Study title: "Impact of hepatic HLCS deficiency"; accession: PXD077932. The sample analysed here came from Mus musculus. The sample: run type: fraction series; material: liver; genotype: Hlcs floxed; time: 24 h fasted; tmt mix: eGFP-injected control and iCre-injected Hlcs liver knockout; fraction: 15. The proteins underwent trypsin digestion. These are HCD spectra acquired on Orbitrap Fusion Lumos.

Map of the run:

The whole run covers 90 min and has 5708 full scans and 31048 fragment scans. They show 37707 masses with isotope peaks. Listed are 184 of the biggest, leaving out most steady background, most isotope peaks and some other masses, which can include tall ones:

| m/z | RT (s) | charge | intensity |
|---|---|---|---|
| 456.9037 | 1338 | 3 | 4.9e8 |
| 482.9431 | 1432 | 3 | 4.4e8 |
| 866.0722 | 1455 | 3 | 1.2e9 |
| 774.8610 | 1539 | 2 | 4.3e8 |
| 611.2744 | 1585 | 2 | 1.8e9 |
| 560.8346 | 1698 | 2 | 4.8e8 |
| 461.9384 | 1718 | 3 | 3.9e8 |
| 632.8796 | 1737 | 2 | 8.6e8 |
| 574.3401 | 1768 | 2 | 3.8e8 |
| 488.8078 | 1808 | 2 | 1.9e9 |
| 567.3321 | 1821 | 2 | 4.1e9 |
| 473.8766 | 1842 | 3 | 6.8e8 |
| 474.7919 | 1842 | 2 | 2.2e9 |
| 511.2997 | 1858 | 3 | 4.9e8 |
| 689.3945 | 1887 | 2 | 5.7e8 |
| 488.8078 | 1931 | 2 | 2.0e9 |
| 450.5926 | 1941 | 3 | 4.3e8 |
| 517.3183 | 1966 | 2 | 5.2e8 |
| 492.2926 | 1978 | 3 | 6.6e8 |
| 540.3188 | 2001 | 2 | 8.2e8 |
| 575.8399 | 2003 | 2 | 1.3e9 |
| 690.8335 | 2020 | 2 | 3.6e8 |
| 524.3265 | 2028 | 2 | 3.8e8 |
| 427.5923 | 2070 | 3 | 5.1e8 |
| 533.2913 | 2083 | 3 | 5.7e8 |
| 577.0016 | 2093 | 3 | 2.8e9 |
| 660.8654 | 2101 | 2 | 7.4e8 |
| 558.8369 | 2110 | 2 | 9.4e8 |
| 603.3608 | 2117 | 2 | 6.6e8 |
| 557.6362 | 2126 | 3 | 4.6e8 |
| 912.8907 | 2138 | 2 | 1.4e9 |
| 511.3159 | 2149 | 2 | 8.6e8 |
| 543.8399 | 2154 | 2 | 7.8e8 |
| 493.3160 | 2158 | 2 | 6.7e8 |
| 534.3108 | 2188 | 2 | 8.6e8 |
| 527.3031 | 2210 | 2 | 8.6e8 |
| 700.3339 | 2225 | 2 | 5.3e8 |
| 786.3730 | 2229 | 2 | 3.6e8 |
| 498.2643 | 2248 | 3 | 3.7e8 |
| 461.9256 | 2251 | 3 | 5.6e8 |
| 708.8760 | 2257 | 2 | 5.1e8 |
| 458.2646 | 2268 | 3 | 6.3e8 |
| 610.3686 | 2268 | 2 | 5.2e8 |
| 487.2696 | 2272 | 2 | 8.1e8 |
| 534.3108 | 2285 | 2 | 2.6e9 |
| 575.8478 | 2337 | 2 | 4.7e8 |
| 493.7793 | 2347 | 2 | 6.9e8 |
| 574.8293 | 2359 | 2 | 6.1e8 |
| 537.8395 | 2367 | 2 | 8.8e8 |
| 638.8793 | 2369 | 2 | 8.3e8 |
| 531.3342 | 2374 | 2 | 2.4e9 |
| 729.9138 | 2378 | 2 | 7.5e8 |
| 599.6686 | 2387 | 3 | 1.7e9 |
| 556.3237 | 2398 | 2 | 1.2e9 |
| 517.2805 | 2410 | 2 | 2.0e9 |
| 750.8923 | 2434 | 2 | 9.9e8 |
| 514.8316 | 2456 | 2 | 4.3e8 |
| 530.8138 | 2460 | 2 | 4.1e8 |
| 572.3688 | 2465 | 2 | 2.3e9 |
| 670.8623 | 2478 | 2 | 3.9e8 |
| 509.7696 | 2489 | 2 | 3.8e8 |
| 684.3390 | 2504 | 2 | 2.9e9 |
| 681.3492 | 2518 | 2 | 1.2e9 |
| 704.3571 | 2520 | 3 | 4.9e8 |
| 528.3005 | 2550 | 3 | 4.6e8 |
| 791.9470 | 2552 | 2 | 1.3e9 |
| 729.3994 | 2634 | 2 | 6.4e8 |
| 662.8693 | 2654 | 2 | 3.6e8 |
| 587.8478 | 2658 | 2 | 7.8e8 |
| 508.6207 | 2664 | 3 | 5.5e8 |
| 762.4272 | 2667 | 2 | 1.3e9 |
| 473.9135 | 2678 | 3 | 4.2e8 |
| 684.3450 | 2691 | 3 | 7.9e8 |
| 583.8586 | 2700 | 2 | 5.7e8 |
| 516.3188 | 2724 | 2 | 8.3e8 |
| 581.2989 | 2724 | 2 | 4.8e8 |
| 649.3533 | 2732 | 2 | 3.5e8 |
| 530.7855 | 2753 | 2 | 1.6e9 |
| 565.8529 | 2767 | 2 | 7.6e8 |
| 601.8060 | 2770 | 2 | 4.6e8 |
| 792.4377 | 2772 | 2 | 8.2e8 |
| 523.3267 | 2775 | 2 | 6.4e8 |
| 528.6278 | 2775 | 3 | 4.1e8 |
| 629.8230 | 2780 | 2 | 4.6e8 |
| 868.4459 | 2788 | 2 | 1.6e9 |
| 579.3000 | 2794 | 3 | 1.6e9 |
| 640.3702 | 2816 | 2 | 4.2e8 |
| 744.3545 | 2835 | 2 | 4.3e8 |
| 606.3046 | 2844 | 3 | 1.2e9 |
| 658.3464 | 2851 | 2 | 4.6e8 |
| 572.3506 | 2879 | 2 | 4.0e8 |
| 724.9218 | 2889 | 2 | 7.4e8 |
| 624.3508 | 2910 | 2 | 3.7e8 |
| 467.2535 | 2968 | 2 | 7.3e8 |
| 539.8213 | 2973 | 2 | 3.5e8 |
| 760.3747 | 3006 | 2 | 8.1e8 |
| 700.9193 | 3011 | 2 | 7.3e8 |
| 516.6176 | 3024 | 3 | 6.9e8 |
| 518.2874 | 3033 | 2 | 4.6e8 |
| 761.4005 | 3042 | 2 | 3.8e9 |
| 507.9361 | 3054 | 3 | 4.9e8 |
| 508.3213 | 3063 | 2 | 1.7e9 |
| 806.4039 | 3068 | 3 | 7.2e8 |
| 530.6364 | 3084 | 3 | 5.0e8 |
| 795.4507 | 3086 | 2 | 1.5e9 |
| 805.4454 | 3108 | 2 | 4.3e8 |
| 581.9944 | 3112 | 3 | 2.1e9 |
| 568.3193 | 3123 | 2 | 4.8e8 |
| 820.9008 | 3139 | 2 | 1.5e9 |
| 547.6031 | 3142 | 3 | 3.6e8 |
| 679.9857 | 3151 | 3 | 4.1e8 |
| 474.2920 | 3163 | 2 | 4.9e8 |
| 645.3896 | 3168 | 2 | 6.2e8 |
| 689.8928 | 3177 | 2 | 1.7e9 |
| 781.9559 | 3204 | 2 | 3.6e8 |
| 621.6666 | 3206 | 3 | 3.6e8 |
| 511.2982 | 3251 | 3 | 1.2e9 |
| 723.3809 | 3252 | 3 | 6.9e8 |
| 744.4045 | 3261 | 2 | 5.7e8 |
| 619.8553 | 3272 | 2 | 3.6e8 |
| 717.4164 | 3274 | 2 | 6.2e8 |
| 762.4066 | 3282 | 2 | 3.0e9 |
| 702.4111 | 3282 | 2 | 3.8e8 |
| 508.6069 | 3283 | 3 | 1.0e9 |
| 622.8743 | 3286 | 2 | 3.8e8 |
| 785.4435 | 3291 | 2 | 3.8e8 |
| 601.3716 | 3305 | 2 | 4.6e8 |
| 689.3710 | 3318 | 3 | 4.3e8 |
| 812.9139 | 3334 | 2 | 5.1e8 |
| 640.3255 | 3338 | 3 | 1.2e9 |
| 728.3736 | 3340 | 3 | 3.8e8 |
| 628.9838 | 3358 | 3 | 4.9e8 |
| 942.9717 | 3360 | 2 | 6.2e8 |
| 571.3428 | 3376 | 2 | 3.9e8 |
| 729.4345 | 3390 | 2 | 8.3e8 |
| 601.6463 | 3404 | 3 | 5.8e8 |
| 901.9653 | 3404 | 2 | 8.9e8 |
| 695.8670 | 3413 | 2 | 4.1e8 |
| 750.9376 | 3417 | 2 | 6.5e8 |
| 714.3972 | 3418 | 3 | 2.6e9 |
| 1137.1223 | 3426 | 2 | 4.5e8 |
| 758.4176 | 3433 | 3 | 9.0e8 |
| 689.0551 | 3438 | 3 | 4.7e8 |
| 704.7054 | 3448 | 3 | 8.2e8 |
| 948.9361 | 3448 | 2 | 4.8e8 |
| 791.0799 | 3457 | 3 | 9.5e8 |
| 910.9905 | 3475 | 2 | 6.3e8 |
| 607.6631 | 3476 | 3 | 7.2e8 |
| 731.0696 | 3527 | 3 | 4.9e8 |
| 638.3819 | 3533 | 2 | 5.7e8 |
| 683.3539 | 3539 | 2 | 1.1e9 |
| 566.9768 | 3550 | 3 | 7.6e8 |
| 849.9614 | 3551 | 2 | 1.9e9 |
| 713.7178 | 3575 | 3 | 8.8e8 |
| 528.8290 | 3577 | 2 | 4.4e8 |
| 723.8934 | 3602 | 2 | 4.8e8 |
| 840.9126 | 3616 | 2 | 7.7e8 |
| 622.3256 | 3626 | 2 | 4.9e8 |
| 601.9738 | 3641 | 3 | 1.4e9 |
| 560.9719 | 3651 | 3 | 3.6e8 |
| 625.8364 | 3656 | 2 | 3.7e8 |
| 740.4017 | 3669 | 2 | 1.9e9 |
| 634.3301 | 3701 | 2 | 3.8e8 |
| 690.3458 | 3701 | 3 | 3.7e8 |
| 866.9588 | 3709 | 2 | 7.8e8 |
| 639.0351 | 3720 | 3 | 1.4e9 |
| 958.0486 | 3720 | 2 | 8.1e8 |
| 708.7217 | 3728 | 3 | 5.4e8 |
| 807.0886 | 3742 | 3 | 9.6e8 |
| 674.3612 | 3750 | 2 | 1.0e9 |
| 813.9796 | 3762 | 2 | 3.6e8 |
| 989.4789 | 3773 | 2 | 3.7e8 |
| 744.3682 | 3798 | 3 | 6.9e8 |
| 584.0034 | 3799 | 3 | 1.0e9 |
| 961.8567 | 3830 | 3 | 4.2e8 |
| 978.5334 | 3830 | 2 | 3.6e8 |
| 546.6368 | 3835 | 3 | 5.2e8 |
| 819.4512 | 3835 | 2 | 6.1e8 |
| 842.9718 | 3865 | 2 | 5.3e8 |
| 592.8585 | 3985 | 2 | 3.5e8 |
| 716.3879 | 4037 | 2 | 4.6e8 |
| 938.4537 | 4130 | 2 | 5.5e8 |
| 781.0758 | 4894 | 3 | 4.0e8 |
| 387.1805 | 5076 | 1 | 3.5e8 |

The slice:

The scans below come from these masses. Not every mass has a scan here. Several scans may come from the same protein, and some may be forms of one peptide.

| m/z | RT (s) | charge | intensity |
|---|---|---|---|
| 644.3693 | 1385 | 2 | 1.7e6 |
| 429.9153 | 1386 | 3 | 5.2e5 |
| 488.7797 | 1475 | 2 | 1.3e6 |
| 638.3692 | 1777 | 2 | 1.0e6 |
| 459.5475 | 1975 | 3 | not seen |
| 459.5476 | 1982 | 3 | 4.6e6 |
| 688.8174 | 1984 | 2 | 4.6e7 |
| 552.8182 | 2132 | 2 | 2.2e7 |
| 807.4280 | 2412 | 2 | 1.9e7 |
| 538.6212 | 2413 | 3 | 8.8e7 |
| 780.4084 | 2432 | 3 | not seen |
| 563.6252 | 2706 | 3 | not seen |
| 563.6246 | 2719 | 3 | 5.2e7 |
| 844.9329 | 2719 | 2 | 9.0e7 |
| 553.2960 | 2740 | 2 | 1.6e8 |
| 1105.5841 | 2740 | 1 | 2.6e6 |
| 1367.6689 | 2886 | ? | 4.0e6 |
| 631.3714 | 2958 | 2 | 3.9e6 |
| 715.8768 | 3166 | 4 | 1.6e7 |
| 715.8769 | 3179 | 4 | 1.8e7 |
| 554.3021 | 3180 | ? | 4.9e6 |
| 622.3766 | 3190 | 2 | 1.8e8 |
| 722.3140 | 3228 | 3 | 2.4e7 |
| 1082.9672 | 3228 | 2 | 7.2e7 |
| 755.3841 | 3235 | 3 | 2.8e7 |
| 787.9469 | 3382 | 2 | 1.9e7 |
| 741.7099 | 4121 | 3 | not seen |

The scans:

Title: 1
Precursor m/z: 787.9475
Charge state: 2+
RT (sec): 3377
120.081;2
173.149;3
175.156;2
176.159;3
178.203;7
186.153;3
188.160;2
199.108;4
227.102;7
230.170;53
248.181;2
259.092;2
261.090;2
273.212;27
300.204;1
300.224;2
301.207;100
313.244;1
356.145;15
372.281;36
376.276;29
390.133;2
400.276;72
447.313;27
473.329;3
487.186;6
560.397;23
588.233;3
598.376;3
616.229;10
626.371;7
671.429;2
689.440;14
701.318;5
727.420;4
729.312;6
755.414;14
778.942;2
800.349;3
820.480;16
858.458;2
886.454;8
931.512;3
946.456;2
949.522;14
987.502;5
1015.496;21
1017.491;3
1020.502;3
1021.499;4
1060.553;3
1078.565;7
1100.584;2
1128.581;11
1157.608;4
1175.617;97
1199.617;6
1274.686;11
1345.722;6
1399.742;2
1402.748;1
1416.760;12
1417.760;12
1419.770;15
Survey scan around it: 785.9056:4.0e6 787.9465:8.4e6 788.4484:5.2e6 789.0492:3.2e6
Best candidate: (tmt)-AVPEEMELAK(tmt)
Estimated probability: 0.99
Interpreted peaks: PE-CO internal 199.11, PE internal 227.10, cleaved tag 230.17, EE internal 259.09, EM internal 261.09, a1+ 273.21, b1+ 301.21, PEE internal 356.15, a2+ 372.28, y1+ 376.28, EEM internal 390.13, b2+ 400.28, y2+ 447.31, PEEM internal 487.19, y3+ 560.40, a4+ 598.38, PEEME internal 616.23, b4+ 626.37, y4-H2O+ 671.43, y4+ 689.44, a5+ 727.42, PEEMEL internal 729.31, b5+ 755.41, prec-H2O++ 778.94, y5+ 820.48, a6+ 858.46, b6+ 886.45, y6-H2O+ 931.51, y6+ 949.52, a7+ 987.50, b7+ 1015.50, y7-H2O+ 1060.55, y7+ 1078.57, a8+ 1100.58, b8+ 1128.58, y8-H2O+ 1157.61, y8+ 1175.62, b9+ 1199.62, y9+ 1274.69

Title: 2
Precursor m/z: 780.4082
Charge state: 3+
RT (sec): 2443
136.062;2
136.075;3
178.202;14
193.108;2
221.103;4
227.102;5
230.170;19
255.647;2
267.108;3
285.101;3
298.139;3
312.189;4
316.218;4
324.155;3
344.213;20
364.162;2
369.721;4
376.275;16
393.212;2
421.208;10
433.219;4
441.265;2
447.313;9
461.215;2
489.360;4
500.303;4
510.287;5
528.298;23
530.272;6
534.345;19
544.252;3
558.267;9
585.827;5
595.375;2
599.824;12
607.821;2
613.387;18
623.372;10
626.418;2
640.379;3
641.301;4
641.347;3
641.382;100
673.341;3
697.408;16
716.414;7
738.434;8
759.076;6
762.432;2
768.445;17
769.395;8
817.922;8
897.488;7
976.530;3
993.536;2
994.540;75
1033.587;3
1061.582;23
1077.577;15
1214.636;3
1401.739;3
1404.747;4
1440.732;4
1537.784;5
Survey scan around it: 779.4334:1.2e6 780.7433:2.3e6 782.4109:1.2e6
Best candidate: (tmt)-NPSLPPPEHM(ox)PEAYSAK(tmt)
Estimated probability: 0.98
Interpreted peaks: imm. Y 136.08, PE internal 227.10, cleaved tag 230.17, EH internal 267.11, HM(ox) internal 285.10, PEA internal 298.14, a1+ 316.22, PPE internal 324.16, b1+ 344.21, PEH internal 364.16, y1+ 376.28, PPPE internal 421.21, b2+ 441.27, y2+ 447.31, PPEH internal 461.22, a3+ 500.30, b3-H2O+ 510.29, b3+ 528.30, y3+ 534.35, PPPEH internal 558.27, b9++ 599.82, a4+ 613.39, b4-H2O+ 623.37, b4+ 641.38, b10++ 673.34, y4+ 697.41, b5+ 738.43, prec-CH4SO+++ 759.08, y5+ 768.45, y6+ 897.49, y7-H2O+ 976.53, y7+ 994.54, a8+ 1033.59, b8+ 1061.58, y8-CH4SO+ 1077.58, y9-CH4SO+ 1214.64, y11-CH4SO+ 1440.73, y12-CH4SO+ 1537.78

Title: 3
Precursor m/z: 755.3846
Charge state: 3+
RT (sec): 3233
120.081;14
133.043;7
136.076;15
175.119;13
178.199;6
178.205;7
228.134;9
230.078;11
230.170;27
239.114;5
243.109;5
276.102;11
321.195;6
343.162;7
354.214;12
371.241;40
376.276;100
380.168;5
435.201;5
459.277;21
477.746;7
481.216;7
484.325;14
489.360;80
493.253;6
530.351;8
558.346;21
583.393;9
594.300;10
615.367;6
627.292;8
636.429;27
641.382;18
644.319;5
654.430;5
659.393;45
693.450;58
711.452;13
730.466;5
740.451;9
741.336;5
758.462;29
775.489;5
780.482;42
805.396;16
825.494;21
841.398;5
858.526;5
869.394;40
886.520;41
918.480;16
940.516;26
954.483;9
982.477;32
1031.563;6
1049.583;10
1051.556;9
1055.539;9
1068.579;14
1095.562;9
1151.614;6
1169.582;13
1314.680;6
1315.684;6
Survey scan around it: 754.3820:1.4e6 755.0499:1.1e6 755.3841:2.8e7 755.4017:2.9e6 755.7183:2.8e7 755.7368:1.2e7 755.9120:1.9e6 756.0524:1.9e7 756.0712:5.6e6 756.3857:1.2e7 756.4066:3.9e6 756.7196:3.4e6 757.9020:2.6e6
Best candidate: GAM(ox)ITHQNIINDC(cam)SGFIK(tmt)
Estimated probability: 0.98
Interpreted peaks: imm. F 120.08, imm. C(cam) 133.04, NI internal 228.13, ND internal 230.08, cleaved tag 230.17, TH internal 239.11, QN internal 243.11, b3+ 276.10, IND internal 343.16, y1+ 376.28, HQN internal 380.17, b8++ 435.20, THQN internal 481.22, y2+ 489.36, HQNI internal 493.25, b6+ 627.29, y3+ 636.43, y4+ 693.45, y5+ 780.48, b8-CH4SO+ 805.40, a8+ 841.40, b8+ 869.39, b9-CH4SO+ 918.48, y6+ 940.52, a9+ 954.48, b9+ 982.48, b10-CH4SO+ 1031.56, y7+ 1055.54, b10+ 1095.56, y8+ 1169.58

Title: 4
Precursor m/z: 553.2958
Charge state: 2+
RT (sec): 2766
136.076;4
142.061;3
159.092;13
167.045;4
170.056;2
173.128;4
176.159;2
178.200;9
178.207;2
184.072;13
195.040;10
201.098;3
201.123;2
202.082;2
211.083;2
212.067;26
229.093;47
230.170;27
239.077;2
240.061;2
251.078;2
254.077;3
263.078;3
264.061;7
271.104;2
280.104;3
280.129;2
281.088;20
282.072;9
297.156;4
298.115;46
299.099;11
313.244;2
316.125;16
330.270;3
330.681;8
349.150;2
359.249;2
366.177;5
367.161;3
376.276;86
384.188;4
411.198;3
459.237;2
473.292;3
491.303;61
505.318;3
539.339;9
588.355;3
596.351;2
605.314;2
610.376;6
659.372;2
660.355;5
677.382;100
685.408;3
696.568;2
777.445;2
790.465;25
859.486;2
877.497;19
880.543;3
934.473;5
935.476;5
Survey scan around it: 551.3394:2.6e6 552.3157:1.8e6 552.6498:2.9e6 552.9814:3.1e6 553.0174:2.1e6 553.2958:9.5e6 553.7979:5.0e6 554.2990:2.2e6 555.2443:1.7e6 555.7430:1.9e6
Best candidate: NNSLWDK(tmt)
Estimated probability: 0.99
Interpreted peaks: imm. W 159.09, SL-CO internal 173.13, NS-H2O internal 184.07, a2+ 201.10, SL internal 201.12, NS internal 202.08, b2-H2O+ 211.08, b2-NH3+ 212.07, b2+ 229.09, cleaved tag 230.17, b3-H2O+ 298.12, b3-NH3+ 299.10, b3+ 316.13, y1-NH3+ 359.25, y1+ 376.28, b4-H2O+ 411.20, y2-H2O+ 473.29, y2+ 491.30, y3-H2O+ 659.37, y3-NH3+ 660.36, y3+ 677.38, y4+ 790.47, y5-H2O+ 859.49, y5+ 877.50

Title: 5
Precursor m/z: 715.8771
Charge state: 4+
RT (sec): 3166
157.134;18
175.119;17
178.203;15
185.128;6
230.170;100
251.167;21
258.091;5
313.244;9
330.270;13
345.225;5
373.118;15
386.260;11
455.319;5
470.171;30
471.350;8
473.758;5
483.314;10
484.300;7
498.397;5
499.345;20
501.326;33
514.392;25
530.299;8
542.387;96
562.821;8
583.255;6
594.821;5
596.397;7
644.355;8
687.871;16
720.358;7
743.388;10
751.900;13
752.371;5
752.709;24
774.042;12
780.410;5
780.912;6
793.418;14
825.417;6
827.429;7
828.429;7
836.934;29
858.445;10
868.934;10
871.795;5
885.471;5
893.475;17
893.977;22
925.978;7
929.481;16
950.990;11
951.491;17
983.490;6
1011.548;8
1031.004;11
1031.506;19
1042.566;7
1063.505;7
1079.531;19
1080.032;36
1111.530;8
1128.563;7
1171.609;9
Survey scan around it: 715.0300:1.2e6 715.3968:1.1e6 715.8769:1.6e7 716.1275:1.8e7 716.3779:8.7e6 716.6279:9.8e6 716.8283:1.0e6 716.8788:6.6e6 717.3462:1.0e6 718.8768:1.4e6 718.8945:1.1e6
Best candidate: ALK(tmt)PPC(cam)DLSM(ox)QSVEIAGTTDGIRR
Estimated probability: 0.99
Interpreted peaks: a2+ 157.13, y1+ 175.12, b2+ 185.13, cleaved tag 230.17, y4++ 251.17, PC(cam) internal 258.09, PC(cam)D internal 373.12, K(tmt)P internal 455.32, PPC(cam)D internal 470.17, LK(tmt) internal 471.35, y9++ 473.76, y4-H2O+ 483.31, y4-NH3+ 484.30, y4+ 501.33, a3+ 514.39, y10++ 530.30, b3+ 542.39, b8++ 562.82, PPC(cam)DL internal 583.26, y11++ 594.82, y12++ 644.36, y13++ 687.87, y14-NH3++ 743.39, y14++ 751.90, y15-CH4SO++ 793.42, y15++ 825.42, b13++ 836.93, y8-NH3+ 858.45, y16++ 868.93, y9-NH3+ 929.48, b7+ 1011.55, y10-NH3+ 1042.57, y20-CH4SO++ 1079.53, y20-CH4SO++ isotope 1080.03, y20++ 1111.53, y11-NH3+ 1171.61

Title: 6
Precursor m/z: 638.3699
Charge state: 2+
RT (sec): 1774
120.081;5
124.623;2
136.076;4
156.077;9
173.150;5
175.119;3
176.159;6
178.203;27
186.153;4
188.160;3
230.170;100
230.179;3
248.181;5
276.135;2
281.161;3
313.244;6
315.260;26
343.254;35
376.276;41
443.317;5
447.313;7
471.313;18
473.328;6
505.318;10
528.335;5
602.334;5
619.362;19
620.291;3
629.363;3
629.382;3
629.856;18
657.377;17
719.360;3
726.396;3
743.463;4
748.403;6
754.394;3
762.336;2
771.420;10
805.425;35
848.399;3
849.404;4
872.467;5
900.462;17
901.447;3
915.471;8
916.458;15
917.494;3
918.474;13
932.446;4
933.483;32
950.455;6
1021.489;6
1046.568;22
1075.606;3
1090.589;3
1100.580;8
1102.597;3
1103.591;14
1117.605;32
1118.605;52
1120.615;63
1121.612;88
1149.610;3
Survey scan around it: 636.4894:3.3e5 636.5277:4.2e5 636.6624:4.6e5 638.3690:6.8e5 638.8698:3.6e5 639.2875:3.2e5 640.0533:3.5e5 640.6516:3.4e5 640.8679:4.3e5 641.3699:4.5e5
Best candidate: (tmt)-LQGENEK(tmt)
Estimated probability: 0.99
Interpreted peaks: cleaved tag 230.17, a1+ 315.26, b1+ 343.25, y1+ 376.28, a2+ 443.32, b2+ 471.31, y2+ 505.32, b3+ 528.34, y3-NH3+ 602.33, y3+ 619.36, prec-H2O++ 629.36, a4+ 629.38, prec-NH3++ 629.86, b4+ 657.38, y4+ 748.40, b5-NH3+ 754.39, b5+ 771.42, y5+ 805.43, a6+ 872.47, b6+ 900.46, y6-H2O+ 915.47, y6-NH3+ 916.46, y6+ 933.48

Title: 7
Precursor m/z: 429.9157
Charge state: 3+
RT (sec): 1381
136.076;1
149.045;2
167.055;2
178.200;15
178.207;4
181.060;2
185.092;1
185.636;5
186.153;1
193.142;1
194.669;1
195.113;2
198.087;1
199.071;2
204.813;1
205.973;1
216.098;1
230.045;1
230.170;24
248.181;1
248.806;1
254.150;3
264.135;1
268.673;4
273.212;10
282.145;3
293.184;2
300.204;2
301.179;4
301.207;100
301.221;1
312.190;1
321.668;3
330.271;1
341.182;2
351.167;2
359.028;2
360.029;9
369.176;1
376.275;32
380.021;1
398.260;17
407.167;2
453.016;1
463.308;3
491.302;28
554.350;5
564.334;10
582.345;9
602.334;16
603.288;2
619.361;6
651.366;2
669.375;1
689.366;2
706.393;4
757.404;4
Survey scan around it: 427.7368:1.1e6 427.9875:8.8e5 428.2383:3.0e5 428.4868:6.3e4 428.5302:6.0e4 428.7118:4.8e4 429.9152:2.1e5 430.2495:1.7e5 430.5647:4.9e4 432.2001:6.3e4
Best candidate: (tmt)-APPSSQDK(tmt)
Estimated probability: 0.99
Interpreted peaks: PS internal 185.09, PP internal 195.11, SQ-H2O internal 198.09, SQ internal 216.10, cleaved tag 230.17, PPS-H2O internal 264.14, a1+ 273.21, PPS internal 282.15, y3-H2O++ 301.18, b1+ 301.21, PPSS internal 369.18, y1+ 376.28, b2+ 398.26, y2+ 491.30, a4+ 554.35, b4-H2O+ 564.33, b4+ 582.35, y3-NH3+ 602.33, y3+ 619.36, b5-H2O+ 651.37, b5+ 669.38, y4-NH3+ 689.37, y4+ 706.39

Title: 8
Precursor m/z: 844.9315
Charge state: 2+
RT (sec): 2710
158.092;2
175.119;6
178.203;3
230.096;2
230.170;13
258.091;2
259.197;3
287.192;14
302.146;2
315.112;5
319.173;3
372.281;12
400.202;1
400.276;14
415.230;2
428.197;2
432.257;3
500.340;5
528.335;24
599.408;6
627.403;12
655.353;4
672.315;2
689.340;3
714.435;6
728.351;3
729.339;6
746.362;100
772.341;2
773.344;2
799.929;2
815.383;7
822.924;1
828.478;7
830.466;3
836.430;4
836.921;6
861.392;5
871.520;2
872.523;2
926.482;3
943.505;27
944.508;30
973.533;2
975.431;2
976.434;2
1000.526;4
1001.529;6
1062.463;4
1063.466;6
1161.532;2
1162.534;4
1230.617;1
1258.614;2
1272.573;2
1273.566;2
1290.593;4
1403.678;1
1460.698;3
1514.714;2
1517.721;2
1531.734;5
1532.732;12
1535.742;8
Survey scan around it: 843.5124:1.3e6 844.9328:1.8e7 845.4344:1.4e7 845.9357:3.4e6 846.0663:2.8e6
Best candidate: (tmt)-GIQVSNN(deam)GPC(cam)LGSR
Estimated probability: 0.99
Interpreted peaks: y1-NH3+ 158.09, y1+ 175.12, PC(cam)-CO internal 230.10, cleaved tag 230.17, PC(cam) internal 258.09, a1+ 259.20, b1+ 287.19, y3-NH3+ 302.15, GPC(cam) internal 315.11, y3+ 319.17, a2+ 372.28, b2+ 400.28, y4-NH3+ 415.23, GPC(cam)L internal 428.20, y4+ 432.26, a3+ 500.34, b3+ 528.34, a4+ 599.41, b4+ 627.40, y6-NH3+ 672.32, y6+ 689.34, b5+ 714.44, y7-H2O+ 728.35, y7-NH3+ 729.34, y7+ 746.36, b6+ 828.48, y8+ 861.39, b7-NH3+ 926.48, b7+ 943.51, b7+ isotope 944.51, y9+ 975.43, b8+ 1000.53, y10+ 1062.46, y11+ 1161.53, y12-NH3+ 1272.57

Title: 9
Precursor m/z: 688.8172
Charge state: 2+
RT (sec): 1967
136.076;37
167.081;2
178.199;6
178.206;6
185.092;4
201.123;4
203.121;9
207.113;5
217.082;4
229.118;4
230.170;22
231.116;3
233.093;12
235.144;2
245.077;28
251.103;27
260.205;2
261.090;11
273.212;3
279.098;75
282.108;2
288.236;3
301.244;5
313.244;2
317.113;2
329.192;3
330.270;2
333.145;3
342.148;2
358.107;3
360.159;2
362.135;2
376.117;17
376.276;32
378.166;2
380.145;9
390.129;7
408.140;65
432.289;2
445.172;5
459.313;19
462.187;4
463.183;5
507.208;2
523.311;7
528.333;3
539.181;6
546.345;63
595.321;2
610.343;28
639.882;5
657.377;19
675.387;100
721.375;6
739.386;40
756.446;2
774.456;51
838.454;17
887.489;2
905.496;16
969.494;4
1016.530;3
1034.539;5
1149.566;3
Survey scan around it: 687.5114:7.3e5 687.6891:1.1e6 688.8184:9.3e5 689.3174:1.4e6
Best candidate: YDEMVESM(ox)K(tmt)
Estimated probability: 0.99
Interpreted peaks: imm. Y 136.08, VE-CO internal 201.12, MV-CO internal 203.12, ES internal 217.08, VE internal 229.12, cleaved tag 230.17, MV internal 231.12, DE internal 245.08, a2+ 251.10, b2-H2O+ 261.09, b2+ 279.10, EMV-H2O internal 342.15, DEM-H2O internal 358.11, EMV internal 360.16, DEM internal 376.12, y1+ 376.28, a3+ 380.15, b3-H2O+ 390.13, b3+ 408.14, y2-CH4SO+ 459.31, VESM(ox) internal 463.18, y2+ 523.31, b4+ 539.18, y3-CH4SO+ 546.35, y3+ 610.34, y4-CH4SO+ 675.39, y4-H2O+ 721.38, y4+ 739.39, y5-CH4SO+ 774.46, y5+ 838.45, y6-CH4SO+ 905.50, y6+ 969.49, y7-CH4SO+ 1034.54, y8-CH4SO+ 1149.57

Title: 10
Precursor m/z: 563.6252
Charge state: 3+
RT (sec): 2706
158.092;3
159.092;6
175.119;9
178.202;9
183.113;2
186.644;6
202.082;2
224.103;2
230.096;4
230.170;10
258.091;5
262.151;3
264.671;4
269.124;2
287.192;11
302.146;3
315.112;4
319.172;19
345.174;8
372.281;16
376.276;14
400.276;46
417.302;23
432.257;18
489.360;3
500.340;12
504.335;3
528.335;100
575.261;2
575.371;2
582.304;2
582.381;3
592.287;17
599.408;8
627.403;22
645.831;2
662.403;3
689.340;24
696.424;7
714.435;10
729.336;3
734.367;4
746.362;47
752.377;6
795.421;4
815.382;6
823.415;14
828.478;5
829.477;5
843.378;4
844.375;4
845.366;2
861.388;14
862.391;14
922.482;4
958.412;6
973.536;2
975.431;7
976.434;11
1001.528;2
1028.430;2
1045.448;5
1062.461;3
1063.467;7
The same neutral mass as scan 8, in a different charge state and at about the same time. Shared peaks include that scan's y1+, y3+, y4+, y6+, y7+, y8+, y9+ and y10+.
Best candidate: (tmt)-GIQVSNN(deam)GPC(cam)LGSR
Estimated probability: 0.99
Interpreted peaks: y1-NH3+ 158.09, y1+ 175.12, SN internal 202.08, PC(cam)-CO internal 230.10, cleaved tag 230.17, PC(cam) internal 258.09, y2+ 262.15, b1+ 287.19, y3-NH3+ 302.15, GPC(cam) internal 315.11, y3+ 319.17, y6++ 345.17, a2+ 372.28, b2+ 400.28, y4+ 432.26, a3+ 500.34, b3+ 528.34, y5-NH3+ 575.26, y5+ 592.29, a4+ 599.41, b4+ 627.40, y6+ 689.34, b5-H2O+ 696.42, b5+ 714.44, y7-NH3+ 729.34, y7+ 746.36, b6+ 828.48, b6+ isotope 829.48, y8-H2O+ 843.38, y8-H2O+ isotope 844.38, y8+ 861.39, y8+ isotope 862.39, y9-NH3+ 958.41, y9+ 975.43, y10+ 1062.46

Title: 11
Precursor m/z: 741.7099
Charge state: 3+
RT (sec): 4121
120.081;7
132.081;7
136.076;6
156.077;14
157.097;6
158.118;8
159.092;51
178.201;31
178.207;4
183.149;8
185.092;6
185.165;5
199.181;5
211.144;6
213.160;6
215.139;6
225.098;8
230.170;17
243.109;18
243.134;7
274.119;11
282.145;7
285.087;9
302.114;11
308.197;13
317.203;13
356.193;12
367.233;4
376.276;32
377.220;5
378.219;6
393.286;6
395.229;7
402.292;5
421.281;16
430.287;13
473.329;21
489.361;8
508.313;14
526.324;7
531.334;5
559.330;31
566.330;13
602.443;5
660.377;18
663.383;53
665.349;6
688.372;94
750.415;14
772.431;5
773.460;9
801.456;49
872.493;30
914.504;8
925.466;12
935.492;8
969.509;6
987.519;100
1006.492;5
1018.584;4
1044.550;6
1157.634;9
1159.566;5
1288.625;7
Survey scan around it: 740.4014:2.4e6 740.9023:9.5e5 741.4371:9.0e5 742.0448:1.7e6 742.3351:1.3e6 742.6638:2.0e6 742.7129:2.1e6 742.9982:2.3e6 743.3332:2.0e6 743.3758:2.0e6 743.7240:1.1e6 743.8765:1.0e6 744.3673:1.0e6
Best candidate: (tmt)-SIEELADWDGQSPPIISH
Estimated probability: 0.99
Interpreted peaks: y1+ 156.08, SP-CO internal 157.10, imm. W 159.09, PI-CO internal 183.15, SP internal 185.09, PI internal 211.14, IE-CO internal 215.14, y2-H2O+ 225.10, cleaved tag 230.17, y2+ 243.11, IE internal 243.13, DW-CO internal 274.12, SPP internal 282.15, DW internal 302.11, PPI internal 308.20, b1+ 317.20, y3+ 356.19, SPPI internal 395.23, a2+ 402.29, PPII internal 421.28, b2+ 430.29, PPIIS internal 508.31, a3+ 531.33, b3+ 559.33, y5+ 566.33, a4+ 660.38, y6+ 663.38, b4+ 688.37, y7+ 750.42, a5+ 773.46, b5+ 801.46, b6+ 872.49, y9+ 935.49, b7-H2O+ 969.51, b7+ 987.52, b9+ 1288.63

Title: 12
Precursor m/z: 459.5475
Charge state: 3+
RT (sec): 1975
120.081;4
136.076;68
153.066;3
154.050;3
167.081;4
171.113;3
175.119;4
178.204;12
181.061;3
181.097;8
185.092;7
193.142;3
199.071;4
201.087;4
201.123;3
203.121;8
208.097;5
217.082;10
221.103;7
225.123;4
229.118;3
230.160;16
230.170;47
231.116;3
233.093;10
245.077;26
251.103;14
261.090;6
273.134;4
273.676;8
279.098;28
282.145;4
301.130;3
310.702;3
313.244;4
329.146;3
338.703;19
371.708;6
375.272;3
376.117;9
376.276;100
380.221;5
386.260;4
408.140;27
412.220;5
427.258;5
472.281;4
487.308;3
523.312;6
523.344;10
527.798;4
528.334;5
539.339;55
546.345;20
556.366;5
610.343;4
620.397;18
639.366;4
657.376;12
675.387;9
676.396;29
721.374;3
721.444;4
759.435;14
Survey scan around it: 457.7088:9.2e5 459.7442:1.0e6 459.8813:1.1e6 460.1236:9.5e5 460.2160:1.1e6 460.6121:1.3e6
The same neutral mass as scan 9, in a different charge state and at about the same time. Recurring here: scan 9's b2+, b3+, y1+, y2+ and y3+.
Best candidate: YDEMVESM(ox)K(tmt)
Estimated probability: 0.99
Interpreted peaks: imm. Y 136.08, cleaved tag 230.17, a2+ 251.10, b2-H2O+ 261.09, b2+ 279.10, DEM internal 376.12, y1+ 376.28, b3+ 408.14, y2+ 523.31, y3-CH4SO+ 546.35, y3+ 610.34, y4-CH4SO+ 675.39, y4-H2O+ 721.37

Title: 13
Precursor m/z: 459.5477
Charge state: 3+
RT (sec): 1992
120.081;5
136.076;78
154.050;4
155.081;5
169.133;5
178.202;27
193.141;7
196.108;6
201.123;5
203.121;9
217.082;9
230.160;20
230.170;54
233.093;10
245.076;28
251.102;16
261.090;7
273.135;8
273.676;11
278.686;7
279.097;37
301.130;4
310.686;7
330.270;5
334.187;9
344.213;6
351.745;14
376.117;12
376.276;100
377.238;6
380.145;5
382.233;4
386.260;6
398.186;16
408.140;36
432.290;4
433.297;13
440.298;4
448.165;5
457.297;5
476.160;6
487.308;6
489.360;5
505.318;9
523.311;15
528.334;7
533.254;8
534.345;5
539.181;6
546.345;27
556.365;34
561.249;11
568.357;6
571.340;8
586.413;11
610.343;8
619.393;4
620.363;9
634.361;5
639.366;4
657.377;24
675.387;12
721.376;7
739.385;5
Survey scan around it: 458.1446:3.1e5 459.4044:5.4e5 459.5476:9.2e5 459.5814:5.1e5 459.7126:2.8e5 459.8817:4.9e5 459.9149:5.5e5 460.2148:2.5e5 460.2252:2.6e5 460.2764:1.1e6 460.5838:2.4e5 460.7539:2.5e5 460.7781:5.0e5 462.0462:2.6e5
The same precursor as scan 12 and at about the same time. Recurring here: that scan's b2+, b3+, y1+, y2+ and y3+.
Best candidate: YDEMVESM(ox)K(tmt)
Estimated probability: 0.99
Interpreted peaks: imm. Y 136.08, cleaved tag 230.17, a2+ 251.10, b2-H2O+ 261.09, b2+ 279.10, DEM internal 376.12, y1+ 376.28, a3+ 380.15, b3+ 408.14, y2+ 523.31, b4+ 539.18, y3-CH4SO+ 546.35, y3+ 610.34, y4-CH4SO+ 675.39, y4-H2O+ 721.38, y4+ 739.39

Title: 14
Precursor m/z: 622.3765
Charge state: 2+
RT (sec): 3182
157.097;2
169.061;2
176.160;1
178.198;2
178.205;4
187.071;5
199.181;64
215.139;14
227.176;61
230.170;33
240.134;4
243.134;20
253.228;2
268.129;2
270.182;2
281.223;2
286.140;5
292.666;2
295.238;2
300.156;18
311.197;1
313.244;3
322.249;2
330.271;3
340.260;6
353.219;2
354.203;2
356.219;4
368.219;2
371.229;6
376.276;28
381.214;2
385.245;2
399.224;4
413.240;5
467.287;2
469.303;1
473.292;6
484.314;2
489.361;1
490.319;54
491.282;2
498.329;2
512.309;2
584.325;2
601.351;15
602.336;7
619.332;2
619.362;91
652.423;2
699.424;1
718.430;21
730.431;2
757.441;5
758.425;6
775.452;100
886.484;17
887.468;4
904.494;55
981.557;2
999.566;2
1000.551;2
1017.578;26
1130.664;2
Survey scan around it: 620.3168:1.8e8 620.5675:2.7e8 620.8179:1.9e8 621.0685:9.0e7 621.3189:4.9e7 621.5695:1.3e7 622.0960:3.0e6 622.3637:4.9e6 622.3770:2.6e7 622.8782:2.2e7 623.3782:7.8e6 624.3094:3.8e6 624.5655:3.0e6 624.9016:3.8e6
Best candidate: LLLEGVENK(tmt)
Estimated probability: 0.99
Interpreted peaks: GV internal 157.10, EG-H2O internal 169.06, EG internal 187.07, a2+ 199.18, LE-CO internal 215.14, b2+ 227.18, cleaved tag 230.17, LE internal 243.13, EGV-H2O internal 268.13, EGV internal 286.14, LEG internal 300.16, b3-H2O+ 322.25, b3+ 340.26, LLE internal 356.22, y1+ 376.28, LEGV internal 399.22, LLEG internal 413.24, b4+ 469.30, y2-NH3+ 473.29, y2+ 490.32, y3-H2O+ 601.35, y3-NH3+ 602.34, y3+ 619.36, y4+ 718.43, y5-H2O+ 757.44, y5-NH3+ 758.43, y5+ 775.45, y6-H2O+ 886.48, y6-NH3+ 887.47, y6+ 904.49, y7-H2O+ 999.57, y7-NH3+ 1000.55, y7+ 1017.58, y8+ 1130.66

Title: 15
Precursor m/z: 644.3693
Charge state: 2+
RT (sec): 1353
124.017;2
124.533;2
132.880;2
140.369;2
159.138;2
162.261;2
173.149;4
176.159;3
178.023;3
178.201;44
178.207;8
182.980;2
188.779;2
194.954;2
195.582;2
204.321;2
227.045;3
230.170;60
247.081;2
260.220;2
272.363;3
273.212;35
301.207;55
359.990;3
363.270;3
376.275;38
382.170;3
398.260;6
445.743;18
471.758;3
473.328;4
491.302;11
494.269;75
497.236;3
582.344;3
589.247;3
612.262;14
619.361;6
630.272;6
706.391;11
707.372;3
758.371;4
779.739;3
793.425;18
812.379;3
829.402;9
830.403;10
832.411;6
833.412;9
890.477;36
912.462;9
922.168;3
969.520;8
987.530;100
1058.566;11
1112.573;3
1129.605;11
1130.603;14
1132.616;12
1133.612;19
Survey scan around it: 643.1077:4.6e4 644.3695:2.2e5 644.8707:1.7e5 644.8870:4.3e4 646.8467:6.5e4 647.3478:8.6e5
Same neutral mass as scan 7, at another charge and at about the same time. Recurring here: that scan's b1+, b2+, b4+, y1+, y2+, y3+ and y4+.
Best candidate: (tmt)-APPSSQDK(tmt)
Estimated probability: 0.99
Interpreted peaks: cleaved tag 230.17, a1+ 273.21, b1+ 301.21, y1+ 376.28, b2+ 398.26, y6++ 445.74, y2+ 491.30, y7++ 494.27, PPSSQ internal 497.24, b4+ 582.34, PPSSQD internal 612.26, y3+ 619.36, y4+ 706.39, y5+ 793.43, y6+ 890.48, b7+ 912.46, y7-H2O+ 969.52, y7+ 987.53

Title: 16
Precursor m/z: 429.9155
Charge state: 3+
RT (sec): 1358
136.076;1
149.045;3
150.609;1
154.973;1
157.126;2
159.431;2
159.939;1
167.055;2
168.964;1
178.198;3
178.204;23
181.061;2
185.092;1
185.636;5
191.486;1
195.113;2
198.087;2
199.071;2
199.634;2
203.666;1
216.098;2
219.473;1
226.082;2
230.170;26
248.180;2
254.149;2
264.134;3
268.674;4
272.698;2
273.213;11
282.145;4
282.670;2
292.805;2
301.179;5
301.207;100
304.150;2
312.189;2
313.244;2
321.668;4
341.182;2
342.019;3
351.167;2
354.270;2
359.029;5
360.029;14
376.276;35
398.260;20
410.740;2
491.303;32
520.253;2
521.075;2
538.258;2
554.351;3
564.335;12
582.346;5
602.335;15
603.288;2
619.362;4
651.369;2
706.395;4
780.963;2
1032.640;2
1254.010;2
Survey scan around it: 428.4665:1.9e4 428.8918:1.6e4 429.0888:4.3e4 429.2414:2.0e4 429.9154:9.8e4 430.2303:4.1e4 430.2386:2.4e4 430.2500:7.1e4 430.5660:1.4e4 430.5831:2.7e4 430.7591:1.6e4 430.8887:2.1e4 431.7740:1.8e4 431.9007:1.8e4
Same precursor as scan 7 and at about the same time. Shared peaks include that scan's b1+, b2+, b4+, y1+, y2+, y3+ and y4+.
Best candidate: (tmt)-APPSSQDK(tmt)
Estimated probability: 0.99
Interpreted peaks: PS internal 185.09, PP internal 195.11, SQ-H2O internal 198.09, SQ internal 216.10, cleaved tag 230.17, PPS-H2O internal 264.13, a1+ 273.21, PPS internal 282.15, y3-H2O++ 301.18, b1+ 301.21, y1+ 376.28, b2+ 398.26, y2+ 491.30, a4+ 554.35, b4-H2O+ 564.34, b4+ 582.35, y3-NH3+ 602.34, y3+ 619.36, b5-H2O+ 651.37, y4+ 706.40

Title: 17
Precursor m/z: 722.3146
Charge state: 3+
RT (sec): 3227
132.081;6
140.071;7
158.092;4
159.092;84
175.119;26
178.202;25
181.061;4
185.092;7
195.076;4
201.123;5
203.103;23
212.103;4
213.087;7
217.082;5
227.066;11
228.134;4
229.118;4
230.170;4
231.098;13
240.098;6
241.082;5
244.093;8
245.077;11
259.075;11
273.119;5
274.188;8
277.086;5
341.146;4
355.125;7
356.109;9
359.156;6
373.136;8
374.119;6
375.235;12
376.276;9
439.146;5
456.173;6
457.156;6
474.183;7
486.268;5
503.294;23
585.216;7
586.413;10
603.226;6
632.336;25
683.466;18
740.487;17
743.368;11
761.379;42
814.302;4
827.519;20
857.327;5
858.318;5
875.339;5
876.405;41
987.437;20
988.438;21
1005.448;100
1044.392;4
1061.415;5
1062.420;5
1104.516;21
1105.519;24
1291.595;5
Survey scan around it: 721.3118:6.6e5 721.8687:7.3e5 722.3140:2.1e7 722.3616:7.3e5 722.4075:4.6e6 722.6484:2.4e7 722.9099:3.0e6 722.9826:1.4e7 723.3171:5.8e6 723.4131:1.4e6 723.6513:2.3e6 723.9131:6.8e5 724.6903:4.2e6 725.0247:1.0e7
Best candidate: TEQDETGNWVEDEEQTVR
Estimated probability: 0.99
Interpreted peaks: y1-NH3+ 158.09, imm. W 159.09, y1+ 175.12, TV internal 201.12, a2+ 203.10, b2-H2O+ 213.09, DE-CO internal 217.08, DE-H2O internal 227.07, VE internal 229.12, b2+ 231.10, QD internal 244.09, DE internal 245.08, TGN internal 273.12, y2+ 274.19, b3-H2O+ 341.15, EQD-H2O internal 355.13, EDE-H2O internal 356.11, b3+ 359.16, EQD internal 373.14, EDE internal 374.12, y3+ 375.24, b4-H2O+ 456.17, b4-NH3+ 457.16, b4+ 474.18, y4-NH3+ 486.27, y4+ 503.29, b5-H2O+ 585.22, b5+ 603.23, y5+ 632.34, y6-H2O+ 743.37, y6+ 761.38, b8-H2O+ 857.33, b8-NH3+ 858.32, b8+ 875.34, y7+ 876.41, y8-H2O+ 987.44, y8-H2O+ isotope 988.44, y8+ 1005.45, b9-NH3+ 1044.39, b9+ 1061.42, b9+ isotope 1062.42, y9+ 1104.52, y9+ isotope 1105.52

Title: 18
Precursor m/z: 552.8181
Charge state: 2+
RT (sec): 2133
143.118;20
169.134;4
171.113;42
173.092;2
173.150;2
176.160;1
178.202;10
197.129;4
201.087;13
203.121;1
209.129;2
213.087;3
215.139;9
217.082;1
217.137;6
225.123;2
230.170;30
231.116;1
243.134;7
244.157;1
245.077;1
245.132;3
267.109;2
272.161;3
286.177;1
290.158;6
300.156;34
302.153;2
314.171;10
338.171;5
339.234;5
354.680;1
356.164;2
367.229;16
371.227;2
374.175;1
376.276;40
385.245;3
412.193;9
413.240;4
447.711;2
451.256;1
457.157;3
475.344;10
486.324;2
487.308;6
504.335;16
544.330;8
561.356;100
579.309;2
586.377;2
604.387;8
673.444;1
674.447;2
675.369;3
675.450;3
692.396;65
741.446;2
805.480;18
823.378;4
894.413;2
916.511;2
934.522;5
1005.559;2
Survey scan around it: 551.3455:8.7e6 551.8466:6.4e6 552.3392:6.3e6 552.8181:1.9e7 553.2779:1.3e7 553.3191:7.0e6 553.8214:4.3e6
Best candidate: VAELMGQK(tmt)
Estimated probability: 0.99
Interpreted peaks: a2+ 143.12, b2+ 171.11, AE-CO internal 173.09, AE internal 201.09, EL-CO internal 215.14, LM-CO internal 217.14, EL-H2O internal 225.12, cleaved tag 230.17, EL internal 243.13, LM internal 245.13, a3+ 272.16, b3+ 300.16, LMG internal 302.15, AEL internal 314.17, ELM-H2O internal 356.16, ELM internal 374.18, y1+ 376.28, a4+ 385.25, b4+ 413.24, y2-H2O+ 486.32, y2-NH3+ 487.31, y2+ 504.34, y3-NH3+ 544.33, y3+ 561.36, y4-NH3+ 675.37, y4+ 692.40, y5+ 805.48, y6-H2O+ 916.51, y6+ 934.52, y7+ 1005.56

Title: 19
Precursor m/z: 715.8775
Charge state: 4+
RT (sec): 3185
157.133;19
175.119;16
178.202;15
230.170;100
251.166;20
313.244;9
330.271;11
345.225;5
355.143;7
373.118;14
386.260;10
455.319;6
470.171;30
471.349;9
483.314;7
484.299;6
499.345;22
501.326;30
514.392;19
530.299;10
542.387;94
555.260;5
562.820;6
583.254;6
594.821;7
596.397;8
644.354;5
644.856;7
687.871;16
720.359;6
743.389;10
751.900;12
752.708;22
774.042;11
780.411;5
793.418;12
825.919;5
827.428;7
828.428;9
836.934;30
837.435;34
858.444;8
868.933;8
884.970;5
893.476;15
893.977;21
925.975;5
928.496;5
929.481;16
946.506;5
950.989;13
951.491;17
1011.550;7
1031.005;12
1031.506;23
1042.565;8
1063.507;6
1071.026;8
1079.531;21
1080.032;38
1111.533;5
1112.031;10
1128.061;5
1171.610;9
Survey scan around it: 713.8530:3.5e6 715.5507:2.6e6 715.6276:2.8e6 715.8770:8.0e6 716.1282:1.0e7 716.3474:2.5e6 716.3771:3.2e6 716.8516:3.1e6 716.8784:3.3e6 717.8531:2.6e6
The same precursor as scan 5 and at about the same time. Recurring here: scan 5's y4++, y10++, y11++, y12++, y13++, y14++, y16++ and y20++.
Best candidate: ALK(tmt)PPC(cam)DLSM(ox)QSVEIAGTTDGIRR
Estimated probability: 0.99
Interpreted peaks: a2+ 157.13, y1+ 175.12, cleaved tag 230.17, y4++ 251.17, PPC(cam) internal 355.14, PC(cam)D internal 373.12, K(tmt)P internal 455.32, PPC(cam)D internal 470.17, LK(tmt) internal 471.35, y4-H2O+ 483.31, y4-NH3+ 484.30, y4+ 501.33, a3+ 514.39, y10++ 530.30, b3+ 542.39, b8++ 562.82, PPC(cam)DL internal 583.25, y11++ 594.82, y12++ 644.35, y12++ isotope 644.86, y13++ 687.87, y14-NH3++ 743.39, y14++ 751.90, b13-NH3++ 828.43, b13++ 836.93, b13++ isotope 837.44, y8-NH3+ 858.44, y16++ 868.93, y9-H2O+ 928.50, y9-NH3+ 929.48, y9+ 946.51, b7+ 1011.55, y10-NH3+ 1042.57, y20-CH4SO++ 1079.53, y20-CH4SO++ isotope 1080.03, y20++ 1111.53, y20++ isotope 1112.03, y11-NH3+ 1171.61

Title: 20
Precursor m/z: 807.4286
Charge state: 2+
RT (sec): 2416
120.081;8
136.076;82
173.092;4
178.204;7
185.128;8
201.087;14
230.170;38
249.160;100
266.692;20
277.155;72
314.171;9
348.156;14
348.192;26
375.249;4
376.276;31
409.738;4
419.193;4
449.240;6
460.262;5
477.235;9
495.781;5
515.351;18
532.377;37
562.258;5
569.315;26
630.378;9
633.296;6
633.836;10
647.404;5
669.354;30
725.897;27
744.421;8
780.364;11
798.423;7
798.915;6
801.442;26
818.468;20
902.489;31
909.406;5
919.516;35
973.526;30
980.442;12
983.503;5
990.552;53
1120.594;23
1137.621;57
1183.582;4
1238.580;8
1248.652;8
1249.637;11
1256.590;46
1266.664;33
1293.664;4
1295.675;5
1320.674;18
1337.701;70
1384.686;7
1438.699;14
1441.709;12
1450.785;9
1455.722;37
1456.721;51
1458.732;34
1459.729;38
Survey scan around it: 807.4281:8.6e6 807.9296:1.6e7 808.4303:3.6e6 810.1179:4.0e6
Best candidate: YLAEFATGNDRK(tmt)
Estimated probability: 0.99
Interpreted peaks: imm. F 120.08, imm. Y 136.08, AT internal 173.09, LA internal 185.13, AE internal 201.09, cleaved tag 230.17, a2+ 249.16, b2+ 277.16, LAE internal 314.17, AEF internal 348.16, b3+ 348.19, y1+ 376.28, AEFA internal 419.19, a4+ 449.24, y6++ 460.26, b4+ 477.24, y7++ 495.78, y2-NH3+ 515.35, y2+ 532.38, y8++ 569.32, y3-NH3+ 630.38, y9++ 633.84, y3+ 647.40, y10++ 669.35, y11++ 725.90, y4-NH3+ 744.42, prec-H2O++ 798.42, prec-NH3++ 798.92, y5-NH3+ 801.44, y5+ 818.47, y6-NH3+ 902.49, y6+ 919.52, y7-NH3+ 973.53, y7+ 990.55, y8-NH3+ 1120.59, y8+ 1137.62, b11+ 1238.58, y9-H2O+ 1248.65, y9-NH3+ 1249.64, y9+ 1266.66, y10-NH3+ 1320.67, y10+ 1337.70, y11+ 1450.79

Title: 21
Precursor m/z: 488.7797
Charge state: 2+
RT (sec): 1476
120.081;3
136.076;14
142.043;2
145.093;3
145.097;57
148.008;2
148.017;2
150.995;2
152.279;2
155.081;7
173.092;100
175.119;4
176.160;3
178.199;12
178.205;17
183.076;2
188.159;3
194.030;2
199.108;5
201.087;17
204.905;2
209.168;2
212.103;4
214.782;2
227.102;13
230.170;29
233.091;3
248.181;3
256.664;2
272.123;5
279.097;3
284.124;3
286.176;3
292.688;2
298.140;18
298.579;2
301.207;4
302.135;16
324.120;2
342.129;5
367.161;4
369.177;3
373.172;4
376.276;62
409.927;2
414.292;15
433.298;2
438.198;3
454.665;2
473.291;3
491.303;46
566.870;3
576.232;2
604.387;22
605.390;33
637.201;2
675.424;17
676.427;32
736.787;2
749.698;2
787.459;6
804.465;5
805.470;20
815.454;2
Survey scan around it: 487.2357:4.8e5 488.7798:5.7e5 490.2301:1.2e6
Best candidate: TAEALDK(tmt)
Estimated probability: 0.98
Interpreted peaks: a2+ 145.10, b2-H2O+ 155.08, b2+ 173.09, AE-H2O internal 183.08, AE internal 201.09, cleaved tag 230.17, AEA internal 272.12, b3-H2O+ 284.12, b3+ 302.14, b4+ 373.17, y1+ 376.28, y2-H2O+ 473.29, y2+ 491.30, y3+ 604.39, y4+ 675.42, y5+ 804.47

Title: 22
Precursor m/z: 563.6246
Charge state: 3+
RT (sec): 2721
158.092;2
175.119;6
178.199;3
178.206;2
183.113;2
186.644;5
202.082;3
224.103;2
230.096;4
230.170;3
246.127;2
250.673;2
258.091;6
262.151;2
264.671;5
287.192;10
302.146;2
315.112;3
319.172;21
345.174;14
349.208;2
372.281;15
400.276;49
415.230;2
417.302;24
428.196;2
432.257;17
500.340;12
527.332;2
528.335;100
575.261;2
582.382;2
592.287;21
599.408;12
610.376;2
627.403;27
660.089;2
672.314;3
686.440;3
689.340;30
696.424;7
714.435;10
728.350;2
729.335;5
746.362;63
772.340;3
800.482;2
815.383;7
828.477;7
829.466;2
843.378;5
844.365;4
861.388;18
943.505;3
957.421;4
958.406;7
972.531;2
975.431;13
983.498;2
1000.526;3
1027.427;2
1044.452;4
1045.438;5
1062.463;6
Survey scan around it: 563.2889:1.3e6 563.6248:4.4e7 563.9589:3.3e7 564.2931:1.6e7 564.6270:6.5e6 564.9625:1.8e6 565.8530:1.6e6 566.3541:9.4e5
Same precursor as scan 10 and at about the same time. Shared peaks include scan 10's y4+, y5+, y6+, y6++, y7+, y8+, y9+ and y10+.
Best candidate: (tmt)-GIQVSNN(deam)GPC(cam)LGSR
Estimated probability: 0.99
Interpreted peaks: y1-NH3+ 158.09, y1+ 175.12, SN internal 202.08, PC(cam)-CO internal 230.10, cleaved tag 230.17, PC(cam) internal 258.09, y2+ 262.15, b1+ 287.19, y3-NH3+ 302.15, GPC(cam) internal 315.11, y3+ 319.17, y6++ 345.17, a2+ 372.28, b2+ 400.28, y4-NH3+ 415.23, GPC(cam)L internal 428.20, y4+ 432.26, a3+ 500.34, b3+ 528.34, y5-NH3+ 575.26, y5+ 592.29, a4+ 599.41, b4-NH3+ 610.38, b4+ 627.40, y6-NH3+ 672.31, a5+ 686.44, y6+ 689.34, b5-H2O+ 696.42, b5+ 714.44, y7-H2O+ 728.35, y7-NH3+ 729.34, y7+ 746.36, a6+ 800.48, b6+ 828.48, y8-H2O+ 843.38, y8-NH3+ 844.37, y8+ 861.39, b7+ 943.51, y9-H2O+ 957.42, y9-NH3+ 958.41, a8+ 972.53, y9+ 975.43, b8-NH3+ 983.50, b8+ 1000.53, y10-H2O+ 1044.45, y10-NH3+ 1045.44, y10+ 1062.46

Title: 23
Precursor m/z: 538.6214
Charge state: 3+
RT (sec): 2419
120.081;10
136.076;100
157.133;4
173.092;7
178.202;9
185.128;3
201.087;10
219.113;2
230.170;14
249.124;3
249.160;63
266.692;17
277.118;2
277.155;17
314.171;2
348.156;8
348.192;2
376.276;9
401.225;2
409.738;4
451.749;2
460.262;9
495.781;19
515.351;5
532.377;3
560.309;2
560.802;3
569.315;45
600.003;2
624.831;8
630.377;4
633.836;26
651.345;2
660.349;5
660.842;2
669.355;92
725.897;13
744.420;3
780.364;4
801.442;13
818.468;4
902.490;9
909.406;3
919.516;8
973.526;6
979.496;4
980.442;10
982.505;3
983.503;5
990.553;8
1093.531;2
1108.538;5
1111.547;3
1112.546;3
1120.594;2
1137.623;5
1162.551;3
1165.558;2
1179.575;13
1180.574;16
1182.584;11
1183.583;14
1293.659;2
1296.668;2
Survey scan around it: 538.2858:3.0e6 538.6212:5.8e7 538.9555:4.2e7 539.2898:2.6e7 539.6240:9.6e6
Same neutral mass as scan 20, in a different charge state and at about the same time. Recurring here: that scan's y6++, y7+, y7++, y8+, y8++, y9++, y10++ and y11++.
Best candidate: YLAEFATGNDRK(tmt)
Estimated probability: 0.99
Interpreted peaks: imm. F 120.08, imm. Y 136.08, LA-CO internal 157.13, AT internal 173.09, LA internal 185.13, AE internal 201.09, FA internal 219.11, cleaved tag 230.17, EF-CO internal 249.12, a2+ 249.16, y2++ 266.69, EF internal 277.12, b2+ 277.16, LAE internal 314.17, AEF internal 348.16, b3+ 348.19, y1+ 376.28, y5-NH3++ 401.23, y5++ 409.74, y6-NH3++ 451.75, y6++ 460.26, y7++ 495.78, y2-NH3+ 515.35, y2+ 532.38, y8-H2O++ 560.31, y8-NH3++ 560.80, y8++ 569.32, y9-H2O++ 624.83, y3-NH3+ 630.38, y9++ 633.84, y10-H2O++ 660.35, y10-NH3++ 660.84, y10++ 669.36, y11++ 725.90, y4-NH3+ 744.42, y5-NH3+ 801.44, y5+ 818.47, y6-NH3+ 902.49, y6+ 919.52, y7-NH3+ 973.53, y7+ 990.55, y8-NH3+ 1120.59, y8+ 1137.62

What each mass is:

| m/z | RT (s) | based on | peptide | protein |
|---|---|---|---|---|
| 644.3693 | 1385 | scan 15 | (tmt)-APPSSQDK(tmt) | Paip1 |
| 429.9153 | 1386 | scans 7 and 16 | (tmt)-APPSSQDK(tmt) | Paip1 |
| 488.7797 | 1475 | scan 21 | TAEALDK(tmt) | Acsl1 |
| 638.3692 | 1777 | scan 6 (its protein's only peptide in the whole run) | (tmt)-LQGENEK(tmt) | Gcc2 (rests on one peptide) |
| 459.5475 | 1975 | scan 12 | YDEMVESM(ox)K(tmt) | Ywhae |
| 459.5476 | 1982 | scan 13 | YDEMVESM(ox)K(tmt) | Ywhae |
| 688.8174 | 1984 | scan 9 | YDEMVESM(ox)K(tmt) | Ywhae |
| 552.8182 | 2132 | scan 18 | VAELMGQK(tmt) | Dpyd |
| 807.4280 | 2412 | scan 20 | YLAEFATGNDRK(tmt) | Ywhae |
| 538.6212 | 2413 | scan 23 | YLAEFATGNDRK(tmt) | Ywhae |
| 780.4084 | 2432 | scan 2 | (tmt)-NPSLPPPEHM(ox)PEAYSAK(tmt) | Dpyd |
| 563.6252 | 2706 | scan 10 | (tmt)-GIQVSNN(deam)GPC(cam)LGSR | Acsl1 |
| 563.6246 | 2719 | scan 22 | (tmt)-GIQVSNN(deam)GPC(cam)LGSR | Acsl1 |
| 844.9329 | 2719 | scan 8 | (tmt)-GIQVSNN(deam)GPC(cam)LGSR | Acsl1 |
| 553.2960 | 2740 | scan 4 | NNSLWDK(tmt) | Acsl1 |
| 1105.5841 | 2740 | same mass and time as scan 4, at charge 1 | NNSLWDK(tmt) | Acsl1 |
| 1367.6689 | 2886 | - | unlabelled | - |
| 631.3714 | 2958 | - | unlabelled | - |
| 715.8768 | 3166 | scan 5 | ALK(tmt)PPC(cam)DLSM(ox)QSVEIAGTTDGIRR | Acsl1 |
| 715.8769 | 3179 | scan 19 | ALK(tmt)PPC(cam)DLSM(ox)QSVEIAGTTDGIRR | Acsl1 |
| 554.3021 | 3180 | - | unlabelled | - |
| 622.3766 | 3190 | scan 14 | LLLEGVENK(tmt) | Acsl1 |
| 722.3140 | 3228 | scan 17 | TEQDETGNWVEDEEQTVR | Dpyd |
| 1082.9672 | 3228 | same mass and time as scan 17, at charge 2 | TEQDETGNWVEDEEQTVR | Dpyd |
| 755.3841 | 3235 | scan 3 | GAM(ox)ITHQNIINDC(cam)SGFIK(tmt) | Acsl1 |
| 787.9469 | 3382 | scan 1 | (tmt)-AVPEEMELAK(tmt) | Dpyd |
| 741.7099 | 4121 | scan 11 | (tmt)-SIEELADWDGQSPPIISH | Dpyd |

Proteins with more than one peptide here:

- Scans 1, 2, 11, 17 and 18: 5 peptides of Dihydropyrimidine dehydrogenase [NADP(+)] (Dpyd, Q8CHR6). These scans cover residues 173-189, 372-381, 411-428, 842-859 and 868-875 of its 1025 residues.
- Scans 3, 4, 5, 8, 10, 14, 19, 21 and 22: 6 peptides of Long-chain-fatty-acid--CoA ligase 1 (Acsl1, P41216). These scans cover residues 50-73, 100-113, 209-217, 286-303, 409-415 and 527-533 of its 699 residues.
- Scans 9, 12, 13, 20 and 23: 2 peptides of 14-3-3 protein epsilon (Ywhae, P62259). These scans cover residues 20-28 and 131-142 of its 255 residues.